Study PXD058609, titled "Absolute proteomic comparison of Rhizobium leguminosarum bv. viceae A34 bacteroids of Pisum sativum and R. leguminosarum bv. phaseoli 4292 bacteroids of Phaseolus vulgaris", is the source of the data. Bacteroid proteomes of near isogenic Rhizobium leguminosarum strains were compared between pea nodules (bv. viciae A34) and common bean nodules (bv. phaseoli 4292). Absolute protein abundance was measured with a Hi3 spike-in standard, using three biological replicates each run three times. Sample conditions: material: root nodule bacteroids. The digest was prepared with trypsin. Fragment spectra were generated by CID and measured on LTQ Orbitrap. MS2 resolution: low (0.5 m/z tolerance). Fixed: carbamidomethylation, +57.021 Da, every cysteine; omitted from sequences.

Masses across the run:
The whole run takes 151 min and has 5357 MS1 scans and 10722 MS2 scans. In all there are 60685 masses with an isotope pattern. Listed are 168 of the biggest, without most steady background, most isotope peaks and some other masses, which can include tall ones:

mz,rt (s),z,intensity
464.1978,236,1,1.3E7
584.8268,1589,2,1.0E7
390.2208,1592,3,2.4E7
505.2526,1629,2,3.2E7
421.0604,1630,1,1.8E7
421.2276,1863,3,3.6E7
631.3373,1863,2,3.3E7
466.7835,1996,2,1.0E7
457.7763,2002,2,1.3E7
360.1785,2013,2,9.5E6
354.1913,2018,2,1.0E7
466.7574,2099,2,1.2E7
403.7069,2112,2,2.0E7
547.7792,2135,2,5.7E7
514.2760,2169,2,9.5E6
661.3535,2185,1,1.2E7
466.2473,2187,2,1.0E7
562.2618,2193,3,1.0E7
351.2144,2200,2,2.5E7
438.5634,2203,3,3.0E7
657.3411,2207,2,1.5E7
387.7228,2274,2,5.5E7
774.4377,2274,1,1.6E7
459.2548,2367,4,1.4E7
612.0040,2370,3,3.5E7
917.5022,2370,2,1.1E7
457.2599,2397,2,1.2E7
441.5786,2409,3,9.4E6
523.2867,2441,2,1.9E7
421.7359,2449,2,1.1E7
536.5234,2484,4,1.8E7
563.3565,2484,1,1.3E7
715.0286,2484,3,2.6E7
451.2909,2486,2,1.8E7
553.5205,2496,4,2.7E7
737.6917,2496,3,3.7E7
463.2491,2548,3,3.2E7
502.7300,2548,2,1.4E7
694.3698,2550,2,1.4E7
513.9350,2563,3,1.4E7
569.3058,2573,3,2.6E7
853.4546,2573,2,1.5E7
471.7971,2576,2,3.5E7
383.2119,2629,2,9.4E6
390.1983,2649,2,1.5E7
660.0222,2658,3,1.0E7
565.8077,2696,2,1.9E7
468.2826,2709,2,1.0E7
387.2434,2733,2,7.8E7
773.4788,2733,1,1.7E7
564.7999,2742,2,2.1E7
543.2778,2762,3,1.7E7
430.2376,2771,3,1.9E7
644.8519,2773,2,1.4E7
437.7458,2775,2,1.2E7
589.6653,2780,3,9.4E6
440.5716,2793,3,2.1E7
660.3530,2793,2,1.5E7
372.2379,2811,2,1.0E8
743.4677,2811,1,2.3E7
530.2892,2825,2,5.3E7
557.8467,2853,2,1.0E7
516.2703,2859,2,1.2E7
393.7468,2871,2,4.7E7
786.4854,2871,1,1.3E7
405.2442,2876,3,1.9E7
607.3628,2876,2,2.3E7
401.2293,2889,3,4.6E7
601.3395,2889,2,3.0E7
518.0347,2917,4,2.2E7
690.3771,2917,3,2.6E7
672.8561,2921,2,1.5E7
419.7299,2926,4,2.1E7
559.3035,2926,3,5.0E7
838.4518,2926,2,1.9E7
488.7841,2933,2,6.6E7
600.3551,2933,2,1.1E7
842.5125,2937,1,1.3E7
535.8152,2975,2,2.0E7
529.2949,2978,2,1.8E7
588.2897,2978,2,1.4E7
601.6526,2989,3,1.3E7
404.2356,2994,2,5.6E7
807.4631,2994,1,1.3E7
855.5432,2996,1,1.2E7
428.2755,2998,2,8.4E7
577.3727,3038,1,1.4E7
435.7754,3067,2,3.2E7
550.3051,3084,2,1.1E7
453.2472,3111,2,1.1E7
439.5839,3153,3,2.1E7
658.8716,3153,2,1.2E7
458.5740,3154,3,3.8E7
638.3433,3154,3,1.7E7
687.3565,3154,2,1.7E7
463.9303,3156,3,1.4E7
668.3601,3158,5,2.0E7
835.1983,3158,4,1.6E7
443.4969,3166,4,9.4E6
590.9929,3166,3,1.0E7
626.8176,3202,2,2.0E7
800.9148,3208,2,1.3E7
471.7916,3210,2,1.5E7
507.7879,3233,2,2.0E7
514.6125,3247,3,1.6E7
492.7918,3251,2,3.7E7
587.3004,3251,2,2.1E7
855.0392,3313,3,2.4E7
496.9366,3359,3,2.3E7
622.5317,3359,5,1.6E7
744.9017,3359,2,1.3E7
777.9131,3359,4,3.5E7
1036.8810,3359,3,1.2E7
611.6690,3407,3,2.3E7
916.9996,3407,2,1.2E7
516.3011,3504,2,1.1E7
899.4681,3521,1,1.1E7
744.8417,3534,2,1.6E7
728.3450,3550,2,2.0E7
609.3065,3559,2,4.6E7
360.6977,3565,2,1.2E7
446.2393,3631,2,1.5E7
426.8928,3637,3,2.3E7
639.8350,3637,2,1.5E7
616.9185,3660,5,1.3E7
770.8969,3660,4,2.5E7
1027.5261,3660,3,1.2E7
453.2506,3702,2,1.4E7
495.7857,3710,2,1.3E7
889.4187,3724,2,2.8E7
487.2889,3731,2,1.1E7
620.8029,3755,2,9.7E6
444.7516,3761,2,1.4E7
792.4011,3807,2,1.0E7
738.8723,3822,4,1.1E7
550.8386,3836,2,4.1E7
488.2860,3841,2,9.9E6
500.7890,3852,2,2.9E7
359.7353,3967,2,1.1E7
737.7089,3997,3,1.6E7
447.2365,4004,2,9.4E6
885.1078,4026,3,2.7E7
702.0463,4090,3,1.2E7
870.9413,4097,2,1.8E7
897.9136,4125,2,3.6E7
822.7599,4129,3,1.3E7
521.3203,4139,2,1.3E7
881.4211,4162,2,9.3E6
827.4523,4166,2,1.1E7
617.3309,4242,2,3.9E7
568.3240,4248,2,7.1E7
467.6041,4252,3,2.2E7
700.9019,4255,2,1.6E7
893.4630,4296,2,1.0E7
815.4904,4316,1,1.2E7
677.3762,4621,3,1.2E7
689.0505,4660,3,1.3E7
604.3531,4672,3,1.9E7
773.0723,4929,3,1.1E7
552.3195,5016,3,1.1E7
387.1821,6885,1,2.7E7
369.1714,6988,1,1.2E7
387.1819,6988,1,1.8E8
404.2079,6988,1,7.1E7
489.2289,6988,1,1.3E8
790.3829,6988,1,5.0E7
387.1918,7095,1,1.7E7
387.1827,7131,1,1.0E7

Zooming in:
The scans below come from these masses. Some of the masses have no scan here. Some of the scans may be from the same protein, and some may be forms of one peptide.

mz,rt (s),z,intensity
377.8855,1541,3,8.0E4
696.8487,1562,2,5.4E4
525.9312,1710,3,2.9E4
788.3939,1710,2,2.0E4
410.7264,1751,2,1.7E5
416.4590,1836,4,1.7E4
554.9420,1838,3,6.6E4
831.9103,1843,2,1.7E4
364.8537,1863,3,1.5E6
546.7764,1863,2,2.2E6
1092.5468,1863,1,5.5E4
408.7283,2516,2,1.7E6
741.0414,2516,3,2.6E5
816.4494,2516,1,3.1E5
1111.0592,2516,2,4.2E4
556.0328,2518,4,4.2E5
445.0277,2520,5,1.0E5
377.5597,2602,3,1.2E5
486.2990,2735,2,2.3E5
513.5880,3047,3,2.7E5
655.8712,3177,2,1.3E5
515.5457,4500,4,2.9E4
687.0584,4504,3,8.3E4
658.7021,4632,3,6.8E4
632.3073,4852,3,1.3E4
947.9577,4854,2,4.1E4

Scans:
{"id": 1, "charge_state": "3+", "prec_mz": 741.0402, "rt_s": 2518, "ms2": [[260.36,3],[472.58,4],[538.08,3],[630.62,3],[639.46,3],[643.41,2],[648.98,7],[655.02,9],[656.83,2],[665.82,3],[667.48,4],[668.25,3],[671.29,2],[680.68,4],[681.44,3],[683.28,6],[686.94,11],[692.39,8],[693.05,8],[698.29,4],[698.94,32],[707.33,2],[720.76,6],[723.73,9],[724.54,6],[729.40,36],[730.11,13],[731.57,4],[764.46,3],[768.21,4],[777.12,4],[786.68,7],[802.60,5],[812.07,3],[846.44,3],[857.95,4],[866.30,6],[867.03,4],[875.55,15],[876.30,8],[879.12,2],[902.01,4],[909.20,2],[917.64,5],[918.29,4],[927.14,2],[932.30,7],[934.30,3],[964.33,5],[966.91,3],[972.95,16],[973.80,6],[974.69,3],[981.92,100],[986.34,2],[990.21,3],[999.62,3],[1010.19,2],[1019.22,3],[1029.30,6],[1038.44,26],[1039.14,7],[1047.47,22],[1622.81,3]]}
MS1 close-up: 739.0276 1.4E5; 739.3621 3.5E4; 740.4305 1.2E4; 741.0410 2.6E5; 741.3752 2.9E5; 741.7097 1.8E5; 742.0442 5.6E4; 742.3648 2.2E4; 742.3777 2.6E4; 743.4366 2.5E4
Proposed peptides:
1. KGSETFNPGRAGMGGSSKPDLK, probability 99%
What each peak is: 981.92 = b20++, 729.40 = y15++, 1047.47 = y21++, 972.95 = b20-NH3++ or b20-H2O++, 875.55 = b18++, 686.94 = b14-H2O++, 655.02 = b20+++, 786.68 = y16++, 667.48 = b13++, 918.29 = b9, 260.36 = y2, 764.46 = b7

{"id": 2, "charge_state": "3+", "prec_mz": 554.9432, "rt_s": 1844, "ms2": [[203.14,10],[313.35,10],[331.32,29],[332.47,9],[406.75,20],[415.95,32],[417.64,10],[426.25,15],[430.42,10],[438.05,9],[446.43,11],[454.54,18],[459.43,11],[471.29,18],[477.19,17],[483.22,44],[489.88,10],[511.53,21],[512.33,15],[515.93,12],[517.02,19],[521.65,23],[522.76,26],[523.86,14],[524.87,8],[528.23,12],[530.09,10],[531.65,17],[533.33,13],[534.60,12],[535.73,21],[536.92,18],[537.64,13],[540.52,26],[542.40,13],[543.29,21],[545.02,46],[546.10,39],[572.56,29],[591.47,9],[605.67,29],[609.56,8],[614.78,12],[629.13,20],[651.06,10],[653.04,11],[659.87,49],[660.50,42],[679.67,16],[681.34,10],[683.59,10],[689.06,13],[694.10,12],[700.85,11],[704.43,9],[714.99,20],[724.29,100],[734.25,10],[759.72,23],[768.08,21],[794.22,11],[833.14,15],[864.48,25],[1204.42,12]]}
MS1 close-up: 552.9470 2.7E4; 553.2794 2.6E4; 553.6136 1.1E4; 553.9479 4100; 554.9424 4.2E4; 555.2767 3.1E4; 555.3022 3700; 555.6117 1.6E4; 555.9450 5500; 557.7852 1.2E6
Proposed peptides:
1. SEKTEEEEELKPSK, probability 99%
What each peak is: 724.29 = y12++, 659.87 = y11++, 545.02 = y9++, 483.22 = y12+++, 415.95 = y7++, 572.56 = y5, 331.32 = y3, 406.75 = y10+++ or y7-H2O++, 1204.42 = b10, 459.43 = y4, 417.64 = b7++, 704.43 = b6, 609.56 = y10++

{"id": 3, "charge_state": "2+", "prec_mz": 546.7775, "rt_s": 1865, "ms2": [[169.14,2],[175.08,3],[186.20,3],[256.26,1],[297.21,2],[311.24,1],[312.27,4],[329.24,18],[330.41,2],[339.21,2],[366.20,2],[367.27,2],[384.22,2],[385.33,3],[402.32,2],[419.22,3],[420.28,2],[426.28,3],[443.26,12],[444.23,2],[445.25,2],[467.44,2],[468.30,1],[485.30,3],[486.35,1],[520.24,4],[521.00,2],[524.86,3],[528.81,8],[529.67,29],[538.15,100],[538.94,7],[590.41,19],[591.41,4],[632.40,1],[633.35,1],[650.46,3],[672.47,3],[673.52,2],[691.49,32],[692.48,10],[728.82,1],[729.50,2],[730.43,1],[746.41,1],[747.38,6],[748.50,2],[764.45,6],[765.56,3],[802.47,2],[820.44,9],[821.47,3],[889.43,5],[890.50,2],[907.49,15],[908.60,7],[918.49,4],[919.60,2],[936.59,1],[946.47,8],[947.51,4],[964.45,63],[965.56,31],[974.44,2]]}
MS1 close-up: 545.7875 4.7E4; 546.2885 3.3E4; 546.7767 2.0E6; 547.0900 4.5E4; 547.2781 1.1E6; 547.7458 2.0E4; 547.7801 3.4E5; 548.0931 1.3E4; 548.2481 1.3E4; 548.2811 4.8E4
Proposed peptides:
1. KGSETFNPGR, probability 99%
What each peak is: 538.15 = p-H2O++, 964.45 = y9, 691.49 = y6, 965.56 = y9 13C, 590.41 = y5, 329.24 = y3, 907.49 = y8, 443.26 = y4, 692.48 = y6 13C, 820.44 = y7, 946.47 = y9-H2O, 908.60 = y8 13C, 764.45 = b7, 747.38 = b7-NH3, 889.43 = y8-H2O, 591.41 = y5 13C, 918.49 = b9, 312.27 = y3-NH3, 186.20 = b2, 821.47 = y7 13C, 765.56 = b7 13C, 485.30 = b5-H2O, 650.46 = b6, 175.08 = y1, 426.28 = y4-NH3, 385.33 = b4-NH3, 384.22 = b4-H2O, 444.23 = y4 13C, 402.32 = b4, 748.50 = b7-NH3 13C, 919.60 = b9 13C

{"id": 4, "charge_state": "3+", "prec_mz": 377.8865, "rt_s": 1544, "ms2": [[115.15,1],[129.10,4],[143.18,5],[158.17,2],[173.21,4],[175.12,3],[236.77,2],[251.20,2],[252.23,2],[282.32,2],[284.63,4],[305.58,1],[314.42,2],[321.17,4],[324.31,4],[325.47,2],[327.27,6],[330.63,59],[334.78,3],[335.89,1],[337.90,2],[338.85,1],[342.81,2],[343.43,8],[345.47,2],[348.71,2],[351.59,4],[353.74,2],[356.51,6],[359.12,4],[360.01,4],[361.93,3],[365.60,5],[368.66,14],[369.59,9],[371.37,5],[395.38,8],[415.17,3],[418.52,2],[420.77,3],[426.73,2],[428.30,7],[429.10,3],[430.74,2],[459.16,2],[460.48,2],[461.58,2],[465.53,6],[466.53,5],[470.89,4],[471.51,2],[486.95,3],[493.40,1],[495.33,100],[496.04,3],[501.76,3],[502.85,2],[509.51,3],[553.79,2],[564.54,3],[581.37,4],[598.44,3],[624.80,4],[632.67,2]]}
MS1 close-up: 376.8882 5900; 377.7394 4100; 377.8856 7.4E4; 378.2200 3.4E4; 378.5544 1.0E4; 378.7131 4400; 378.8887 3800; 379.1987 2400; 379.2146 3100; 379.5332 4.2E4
Proposed peptides:
1. AAPRPAPQPAR, probability 75%
What each peak is: 495.33 = y9++, 330.63 = y9+++, 368.66 = y7++, 395.38 = b8++, 343.43 = y3, 143.18 = b2, 175.12 = y1, 564.54 = b6

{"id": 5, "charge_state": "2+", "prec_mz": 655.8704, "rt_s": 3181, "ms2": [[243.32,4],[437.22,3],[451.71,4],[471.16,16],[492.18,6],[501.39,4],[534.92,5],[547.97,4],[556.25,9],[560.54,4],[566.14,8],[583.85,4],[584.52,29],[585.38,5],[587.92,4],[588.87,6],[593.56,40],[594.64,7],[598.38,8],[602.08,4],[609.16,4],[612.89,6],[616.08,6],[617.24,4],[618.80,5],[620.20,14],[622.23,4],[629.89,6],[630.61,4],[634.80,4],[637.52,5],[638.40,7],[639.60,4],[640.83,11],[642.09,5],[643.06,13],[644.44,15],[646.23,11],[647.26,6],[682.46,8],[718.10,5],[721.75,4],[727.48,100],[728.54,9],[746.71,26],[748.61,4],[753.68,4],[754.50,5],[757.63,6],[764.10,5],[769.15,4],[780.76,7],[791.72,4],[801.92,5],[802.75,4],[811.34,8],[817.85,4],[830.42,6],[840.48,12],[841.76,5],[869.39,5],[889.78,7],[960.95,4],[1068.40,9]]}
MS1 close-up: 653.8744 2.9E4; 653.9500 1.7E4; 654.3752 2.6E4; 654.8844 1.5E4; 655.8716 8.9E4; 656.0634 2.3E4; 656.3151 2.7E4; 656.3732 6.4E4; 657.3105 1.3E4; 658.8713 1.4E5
Proposed peptides:
1. LEEVIPAGQVAGK, probability 90%
What each peak is: 727.48 = y8, 584.52 = b5, 471.16 = b4, 840.48 = y9, 1068.40 = y11, 728.54 = y8 13C, 556.25 = a5, 566.14 = b5-H2O, 585.38 = b5 13C, 243.32 = b2

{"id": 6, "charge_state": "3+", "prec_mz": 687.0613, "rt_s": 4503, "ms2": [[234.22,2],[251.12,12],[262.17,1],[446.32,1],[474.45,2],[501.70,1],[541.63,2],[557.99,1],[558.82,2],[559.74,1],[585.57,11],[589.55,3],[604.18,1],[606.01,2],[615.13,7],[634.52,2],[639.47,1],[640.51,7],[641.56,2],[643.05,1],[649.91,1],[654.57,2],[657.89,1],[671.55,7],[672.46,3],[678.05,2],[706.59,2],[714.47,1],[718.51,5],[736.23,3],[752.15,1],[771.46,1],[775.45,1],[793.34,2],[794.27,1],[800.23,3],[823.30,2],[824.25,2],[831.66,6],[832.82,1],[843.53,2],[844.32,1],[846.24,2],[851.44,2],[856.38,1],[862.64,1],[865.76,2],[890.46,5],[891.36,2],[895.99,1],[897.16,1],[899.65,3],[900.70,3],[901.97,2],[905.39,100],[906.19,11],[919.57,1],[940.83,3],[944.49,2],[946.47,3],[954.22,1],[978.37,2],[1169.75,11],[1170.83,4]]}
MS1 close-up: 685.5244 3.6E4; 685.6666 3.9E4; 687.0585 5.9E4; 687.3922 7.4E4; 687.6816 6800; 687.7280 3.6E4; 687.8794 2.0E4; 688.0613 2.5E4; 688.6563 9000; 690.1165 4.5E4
Proposed peptides:
1. IHPIKVSDPQLIEDVLSR, probability 99%
What each peak is: 905.39 = y16++, 251.12 = b2, 1169.75 = y10, 585.57 = y10++, 615.13 = b11++, 831.66 = y7, 718.51 = y6, 1170.83 = y10 13C, 899.65 = b16++, 800.23 = y14++, 944.49 = y8, 606.01 = b11-H2O++, 832.82 = y7 13C

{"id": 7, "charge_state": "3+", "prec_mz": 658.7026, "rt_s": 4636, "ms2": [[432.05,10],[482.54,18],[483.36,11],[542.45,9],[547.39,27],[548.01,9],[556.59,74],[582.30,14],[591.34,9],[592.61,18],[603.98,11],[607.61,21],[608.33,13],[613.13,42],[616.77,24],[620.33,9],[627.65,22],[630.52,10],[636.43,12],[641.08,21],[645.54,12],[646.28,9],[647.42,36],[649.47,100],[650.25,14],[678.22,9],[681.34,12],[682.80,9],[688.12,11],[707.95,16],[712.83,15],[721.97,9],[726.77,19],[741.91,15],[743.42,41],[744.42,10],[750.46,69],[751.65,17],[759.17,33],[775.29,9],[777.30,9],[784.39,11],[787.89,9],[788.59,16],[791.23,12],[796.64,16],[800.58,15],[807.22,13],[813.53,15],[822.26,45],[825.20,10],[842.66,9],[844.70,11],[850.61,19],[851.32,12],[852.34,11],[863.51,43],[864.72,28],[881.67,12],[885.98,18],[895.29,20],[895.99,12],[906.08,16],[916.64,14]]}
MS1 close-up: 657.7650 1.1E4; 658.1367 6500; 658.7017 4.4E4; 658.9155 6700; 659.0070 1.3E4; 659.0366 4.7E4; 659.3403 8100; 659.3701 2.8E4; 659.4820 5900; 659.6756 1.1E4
Proposed peptides:
1. MNQQKIPATVITGFLGAGK, probability 99%
What each peak is: 649.47 = y7, 556.59 = b10++, 750.46 = y8, 822.26 = b15++, 863.51 = y9, 613.13 = b11++, 743.42 = b6, 850.61 = b16++, 885.98 = b17++, 751.65 = y8 13C, 744.42 = b6 13C

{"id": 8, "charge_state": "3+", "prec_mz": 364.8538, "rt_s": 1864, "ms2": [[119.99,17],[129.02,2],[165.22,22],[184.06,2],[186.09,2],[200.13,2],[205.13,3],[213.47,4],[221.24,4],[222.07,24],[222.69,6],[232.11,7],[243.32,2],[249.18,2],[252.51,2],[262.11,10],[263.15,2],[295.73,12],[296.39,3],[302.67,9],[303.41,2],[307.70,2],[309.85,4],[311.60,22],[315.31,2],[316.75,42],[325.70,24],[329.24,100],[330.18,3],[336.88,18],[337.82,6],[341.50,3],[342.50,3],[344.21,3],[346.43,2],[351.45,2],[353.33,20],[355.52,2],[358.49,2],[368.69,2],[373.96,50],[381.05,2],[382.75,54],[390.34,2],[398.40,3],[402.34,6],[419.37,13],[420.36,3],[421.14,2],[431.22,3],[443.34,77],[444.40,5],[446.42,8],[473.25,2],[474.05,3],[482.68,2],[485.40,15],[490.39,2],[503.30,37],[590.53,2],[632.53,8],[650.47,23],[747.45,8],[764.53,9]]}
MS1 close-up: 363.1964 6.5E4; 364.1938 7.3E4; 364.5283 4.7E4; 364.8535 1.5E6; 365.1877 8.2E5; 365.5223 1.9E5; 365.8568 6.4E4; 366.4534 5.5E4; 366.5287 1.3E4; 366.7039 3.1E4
Same neutral mass as scan 3, in a different charge state and at about the same time. The peaks in common include that scan's b4, b6, b7, y3, y4 and y5.
Proposed peptides:
1. KGSETFNPGR, probability 99%
What each peak is: 329.24 = y3, 443.34 = y4, 382.75 = b7++, 373.96 = b7-H2O++, 316.75 = b6-H2O++, 503.30 = b5, 222.07 = y4++, 325.70 = b6++, 650.47 = b6, 165.22 = y3++, 119.99 = immonium F, 485.40 = b5-H2O, 295.73 = y5++, 764.53 = b7, 232.11 = y2, 402.34 = b4, 444.40 = y4 13C, 590.53 = y5

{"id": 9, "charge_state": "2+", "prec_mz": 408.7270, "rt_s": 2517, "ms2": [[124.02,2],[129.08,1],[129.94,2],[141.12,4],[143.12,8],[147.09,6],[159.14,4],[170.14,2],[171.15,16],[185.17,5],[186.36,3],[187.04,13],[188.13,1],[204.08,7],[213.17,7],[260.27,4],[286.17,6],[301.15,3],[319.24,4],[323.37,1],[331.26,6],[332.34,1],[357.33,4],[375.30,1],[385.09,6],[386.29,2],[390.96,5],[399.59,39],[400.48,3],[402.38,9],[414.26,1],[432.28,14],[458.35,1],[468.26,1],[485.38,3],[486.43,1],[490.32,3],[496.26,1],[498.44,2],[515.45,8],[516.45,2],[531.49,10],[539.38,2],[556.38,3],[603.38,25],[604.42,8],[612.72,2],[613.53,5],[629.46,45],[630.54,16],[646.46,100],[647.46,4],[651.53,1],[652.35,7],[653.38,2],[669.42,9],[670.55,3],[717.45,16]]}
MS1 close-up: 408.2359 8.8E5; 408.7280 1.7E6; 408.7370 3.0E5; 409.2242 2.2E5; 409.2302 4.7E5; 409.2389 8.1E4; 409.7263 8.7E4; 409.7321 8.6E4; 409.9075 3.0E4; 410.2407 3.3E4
Proposed peptides:
1. VADVLDGK, probability 99%
What each peak is: 646.46 = y6, 399.59 = p-H2O++, 171.15 = b2, 717.45 = y7, 432.28 = y4, 187.04 = y2-NH3, 531.49 = y5, 143.12 = a2, 652.35 = b7-H2O, 204.08 = y2, 147.09 = y1, 286.17 = b3, 385.09 = b4, 613.53 = b6, 319.24 = y3, 647.46 = y6 13C, 301.15 = y3-H2O, 498.44 = b5, 653.38 = b7-H2O 13C

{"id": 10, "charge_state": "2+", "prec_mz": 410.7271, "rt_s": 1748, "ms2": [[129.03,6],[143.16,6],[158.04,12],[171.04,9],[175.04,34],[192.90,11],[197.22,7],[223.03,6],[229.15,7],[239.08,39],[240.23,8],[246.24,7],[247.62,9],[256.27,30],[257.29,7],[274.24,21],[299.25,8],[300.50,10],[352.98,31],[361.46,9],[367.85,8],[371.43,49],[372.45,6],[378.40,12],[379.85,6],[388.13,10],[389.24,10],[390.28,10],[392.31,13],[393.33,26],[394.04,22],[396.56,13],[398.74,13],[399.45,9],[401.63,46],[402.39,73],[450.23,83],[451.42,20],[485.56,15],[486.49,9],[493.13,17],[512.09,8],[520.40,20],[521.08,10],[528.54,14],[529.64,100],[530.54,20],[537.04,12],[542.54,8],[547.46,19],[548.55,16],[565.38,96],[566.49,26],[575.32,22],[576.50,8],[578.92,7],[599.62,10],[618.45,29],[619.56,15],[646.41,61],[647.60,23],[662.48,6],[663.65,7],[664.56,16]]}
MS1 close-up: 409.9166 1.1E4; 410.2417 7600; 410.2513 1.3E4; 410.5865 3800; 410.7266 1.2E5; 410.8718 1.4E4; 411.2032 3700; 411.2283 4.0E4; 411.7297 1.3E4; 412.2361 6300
Proposed peptides:
1. VRDGFAR, probability 95%
What each peak is: 565.38 = y5, 450.23 = y4, 646.41 = b6, 371.43 = b3, 401.63 = p-H2O++, 175.04 = y1, 256.27 = b2, 393.33 = y3, 566.49 = y5 13C, 647.60 = b6 13C, 575.32 = b5, 451.42 = y4 13C, 361.46 = y6++, 576.50 = b5 13C, 246.24 = y2, 229.15 = y2-NH3, 372.45 = b3 13C

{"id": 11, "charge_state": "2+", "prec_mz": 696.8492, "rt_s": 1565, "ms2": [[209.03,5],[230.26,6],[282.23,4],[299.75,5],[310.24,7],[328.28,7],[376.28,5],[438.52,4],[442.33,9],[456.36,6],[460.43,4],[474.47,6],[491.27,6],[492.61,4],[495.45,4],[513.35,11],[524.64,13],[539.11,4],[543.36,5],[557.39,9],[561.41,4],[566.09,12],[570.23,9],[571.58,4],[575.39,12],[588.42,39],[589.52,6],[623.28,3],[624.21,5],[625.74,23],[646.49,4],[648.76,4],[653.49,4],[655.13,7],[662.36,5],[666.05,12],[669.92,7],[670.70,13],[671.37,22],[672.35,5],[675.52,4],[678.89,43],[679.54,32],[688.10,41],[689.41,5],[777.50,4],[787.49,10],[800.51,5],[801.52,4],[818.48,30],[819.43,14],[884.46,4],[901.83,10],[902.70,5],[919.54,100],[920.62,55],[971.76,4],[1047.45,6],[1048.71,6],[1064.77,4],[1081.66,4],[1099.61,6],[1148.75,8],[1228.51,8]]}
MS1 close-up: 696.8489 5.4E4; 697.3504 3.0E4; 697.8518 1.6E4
Proposed peptides:
1. [Acetyl]-TTTKTETPSQEK, probability 99%
What each peak is: 919.54 = y8, 920.62 = y8 13C, 688.10 = p-H2O++, 588.42 = y5, 818.48 = y7, 625.74 = y11++, 671.37 = y6-H2O, 819.43 = y7 13C, 524.64 = y9++, 575.39 = b5, 566.09 = y10-H2O++, 787.49 = b7-H2O, 557.39 = b5-H2O, 1228.51 = b11-H2O, 1148.75 = y10, 328.28 = b3-H2O, 589.52 = y5 13C, 491.27 = y4, 474.47 = b4, 456.36 = b4-H2O, 1099.61 = b10-H2O, 689.41 = y6, 800.51 = y7-H2O, 460.43 = y8++, 777.50 = a7, 884.46 = b8-H2O

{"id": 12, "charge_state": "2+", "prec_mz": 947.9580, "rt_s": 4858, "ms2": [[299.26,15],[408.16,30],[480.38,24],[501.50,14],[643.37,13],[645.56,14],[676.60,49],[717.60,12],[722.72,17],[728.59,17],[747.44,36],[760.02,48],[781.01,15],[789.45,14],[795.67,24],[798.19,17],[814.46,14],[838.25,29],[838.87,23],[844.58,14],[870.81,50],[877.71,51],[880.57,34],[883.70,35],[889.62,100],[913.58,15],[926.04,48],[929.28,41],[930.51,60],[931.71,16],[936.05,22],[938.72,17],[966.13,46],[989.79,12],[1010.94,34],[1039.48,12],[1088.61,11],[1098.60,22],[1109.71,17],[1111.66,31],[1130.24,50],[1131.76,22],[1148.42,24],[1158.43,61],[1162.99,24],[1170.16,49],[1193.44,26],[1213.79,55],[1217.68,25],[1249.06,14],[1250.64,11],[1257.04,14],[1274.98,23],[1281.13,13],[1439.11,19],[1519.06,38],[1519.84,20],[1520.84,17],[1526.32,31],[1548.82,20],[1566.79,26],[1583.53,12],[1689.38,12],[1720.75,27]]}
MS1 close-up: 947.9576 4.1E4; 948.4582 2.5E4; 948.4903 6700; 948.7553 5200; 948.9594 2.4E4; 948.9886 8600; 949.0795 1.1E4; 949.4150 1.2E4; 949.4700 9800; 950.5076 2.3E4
Proposed peptides:
1. SAFAPFGEVIEADPASMR, probability 99%
What each peak is: 676.60 = y6, 760.02 = y14++, 1519.06 = y14, 747.44 = y7, 1720.75 = b17, 1217.68 = y11, 795.67 = y15++, 1274.98 = y12, 789.45 = b8-H2O, 989.79 = y9, 1088.61 = y10

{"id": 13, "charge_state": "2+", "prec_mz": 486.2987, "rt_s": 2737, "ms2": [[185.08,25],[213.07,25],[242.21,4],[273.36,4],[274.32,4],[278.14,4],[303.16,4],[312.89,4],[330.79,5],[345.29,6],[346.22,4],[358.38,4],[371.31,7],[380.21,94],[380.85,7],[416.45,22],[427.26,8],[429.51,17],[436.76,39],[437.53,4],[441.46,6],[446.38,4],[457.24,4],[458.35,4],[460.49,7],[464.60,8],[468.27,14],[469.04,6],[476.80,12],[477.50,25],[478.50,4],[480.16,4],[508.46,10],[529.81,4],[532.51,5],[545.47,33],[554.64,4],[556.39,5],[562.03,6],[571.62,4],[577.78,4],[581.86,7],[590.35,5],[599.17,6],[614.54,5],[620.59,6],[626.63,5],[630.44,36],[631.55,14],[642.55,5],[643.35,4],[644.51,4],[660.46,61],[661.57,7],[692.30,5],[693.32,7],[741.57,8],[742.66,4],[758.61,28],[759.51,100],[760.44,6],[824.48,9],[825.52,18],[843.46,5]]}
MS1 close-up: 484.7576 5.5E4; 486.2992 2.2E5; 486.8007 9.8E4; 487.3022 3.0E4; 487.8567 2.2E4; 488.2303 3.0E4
Proposed peptides:
1. VLVDELRK, probability 99%
What each peak is: 759.51 = y6, 380.21 = y6++, 660.46 = y5, 436.76 = y7++, 545.47 = y4, 213.07 = b2, 185.08 = a2, 477.50 = p-H2O++, 416.45 = y3, 825.52 = b7, 427.26 = b4, 741.57 = y6-H2O, 661.57 = y5 13C, 760.44 = y6 13C, 556.39 = b5, 303.16 = y2, 742.66 = y6-H2O 13C

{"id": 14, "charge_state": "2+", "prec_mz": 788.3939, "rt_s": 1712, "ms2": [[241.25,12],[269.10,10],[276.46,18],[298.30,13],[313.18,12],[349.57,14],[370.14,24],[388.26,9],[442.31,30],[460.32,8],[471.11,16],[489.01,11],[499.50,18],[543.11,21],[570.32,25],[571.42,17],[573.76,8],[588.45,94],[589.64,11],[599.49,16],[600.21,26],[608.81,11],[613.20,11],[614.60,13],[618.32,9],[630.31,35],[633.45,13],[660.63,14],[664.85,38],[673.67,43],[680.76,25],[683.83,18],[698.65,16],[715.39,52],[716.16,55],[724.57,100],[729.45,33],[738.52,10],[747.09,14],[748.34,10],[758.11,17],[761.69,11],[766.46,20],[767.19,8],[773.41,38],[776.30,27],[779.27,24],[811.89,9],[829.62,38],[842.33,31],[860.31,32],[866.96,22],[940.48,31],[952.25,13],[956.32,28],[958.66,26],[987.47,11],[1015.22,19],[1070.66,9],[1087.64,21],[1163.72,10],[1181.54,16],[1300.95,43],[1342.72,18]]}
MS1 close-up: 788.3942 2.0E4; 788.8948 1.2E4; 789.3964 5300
Proposed peptides:
1. TEEEEELKPSKEK, probability 99%
What each peak is: 588.45 = y5, 715.39 = b12++, 1300.95 = b11, 673.67 = y11++, 829.62 = y7, 860.31 = b7, 958.66 = y8, 600.21 = b5-H2O or y10-H2O++, 570.32 = y5-H2O, 1087.64 = y9, 276.46 = y2, 471.11 = b4-H2O or y8-H2O++, 589.64 = y5 13C, 1070.66 = y9-NH3, 618.32 = b5

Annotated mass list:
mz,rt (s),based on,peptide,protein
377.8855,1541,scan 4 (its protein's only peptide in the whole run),AAPRPAPQPAR (uncertain),"CHCH domain-containing protein (V7CM06), if the peptide is right (rests on one peptide)"
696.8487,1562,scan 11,[Acetyl]-TTTKTETPSQEK,CASP-like protein (D2DWA8)
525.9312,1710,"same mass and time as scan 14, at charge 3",TEEEEELKPSKEK,CASP-like protein (D2DWA8)
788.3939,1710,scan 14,TEEEEELKPSKEK,CASP-like protein (D2DWA8)
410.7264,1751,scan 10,VRDGFAR,rplI
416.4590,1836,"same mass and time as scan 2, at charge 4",SEKTEEEEELKPSK,CASP-like protein (D2DWA8)
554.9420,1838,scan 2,SEKTEEEEELKPSK,CASP-like protein (D2DWA8)
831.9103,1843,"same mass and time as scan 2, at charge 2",SEKTEEEEELKPSK,CASP-like protein (D2DWA8)
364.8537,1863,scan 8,KGSETFNPGR,a variant or close relative of Peptidylprolyl isomerase (A0ACD5FAG5)
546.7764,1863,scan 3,KGSETFNPGR,a variant or close relative of Peptidylprolyl isomerase (A0ACD5FAG5)
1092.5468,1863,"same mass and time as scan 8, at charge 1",KGSETFNPGR,a variant or close relative of Peptidylprolyl isomerase (A0ACD5FAG5)
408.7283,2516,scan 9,VADVLDGK,rplI
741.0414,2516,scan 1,KGSETFNPGRAGMGGSSKPDLK,a variant or close relative of Peptidylprolyl isomerase (A0ACD5FAG5)
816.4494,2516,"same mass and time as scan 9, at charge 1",VADVLDGK,rplI
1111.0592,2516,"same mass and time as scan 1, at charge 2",KGSETFNPGRAGMGGSSKPDLK,a variant or close relative of Peptidylprolyl isomerase (A0ACD5FAG5)
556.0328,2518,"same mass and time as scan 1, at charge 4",KGSETFNPGRAGMGGSSKPDLK,a variant or close relative of Peptidylprolyl isomerase (A0ACD5FAG5)
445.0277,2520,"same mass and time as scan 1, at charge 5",KGSETFNPGRAGMGGSSKPDLK,a variant or close relative of Peptidylprolyl isomerase (A0ACD5FAG5)
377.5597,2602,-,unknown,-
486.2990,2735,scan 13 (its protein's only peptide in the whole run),VLVDELRK,Peptidase T (A0A154I8N8) (rests on one peptide)
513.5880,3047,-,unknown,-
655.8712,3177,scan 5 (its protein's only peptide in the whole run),LEEVIPAGQVAGK,Aldo/keto reductase (A0A7M3E2P5) (rests on one peptide)
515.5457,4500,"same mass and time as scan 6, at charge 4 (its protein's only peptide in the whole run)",IHPIKVSDPQLIEDVLSR,Nitrogen fixation protein NifX (A0A7W7E3T5) (rests on one peptide)
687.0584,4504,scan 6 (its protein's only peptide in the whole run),IHPIKVSDPQLIEDVLSR,Nitrogen fixation protein NifX (A0A7W7E3T5) (rests on one peptide)
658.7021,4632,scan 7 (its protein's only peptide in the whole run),MNQQKIPATVITGFLGAGK,Cobalamin biosynthesis protein CobW (A0A154IIM6) (rests on one peptide)
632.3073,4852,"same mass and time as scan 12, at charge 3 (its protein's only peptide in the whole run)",SAFAPFGEVIEADPASMR,allA (rests on one peptide)
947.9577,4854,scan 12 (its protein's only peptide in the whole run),SAFAPFGEVIEADPASMR,allA (rests on one peptide)

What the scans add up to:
- Scans 1, 3 and 8: 2 peptides of Peptidylprolyl isomerase (A4A59_010295, A0ACD5FAG5) or of its close relatives.
- Scans 2, 11 and 14: 3 peptides of CASP-like protein (D2DWA8, Phaseolus vulgaris). These scans cover residues 2-13 and 22-37 of its 296 residues.
- Scans 9 and 10: 2 peptides of Large ribosomal subunit protein bL9 (rplI, B5ZWC6). These scans cover residues 21-27 and 68-75 of its 192 residues.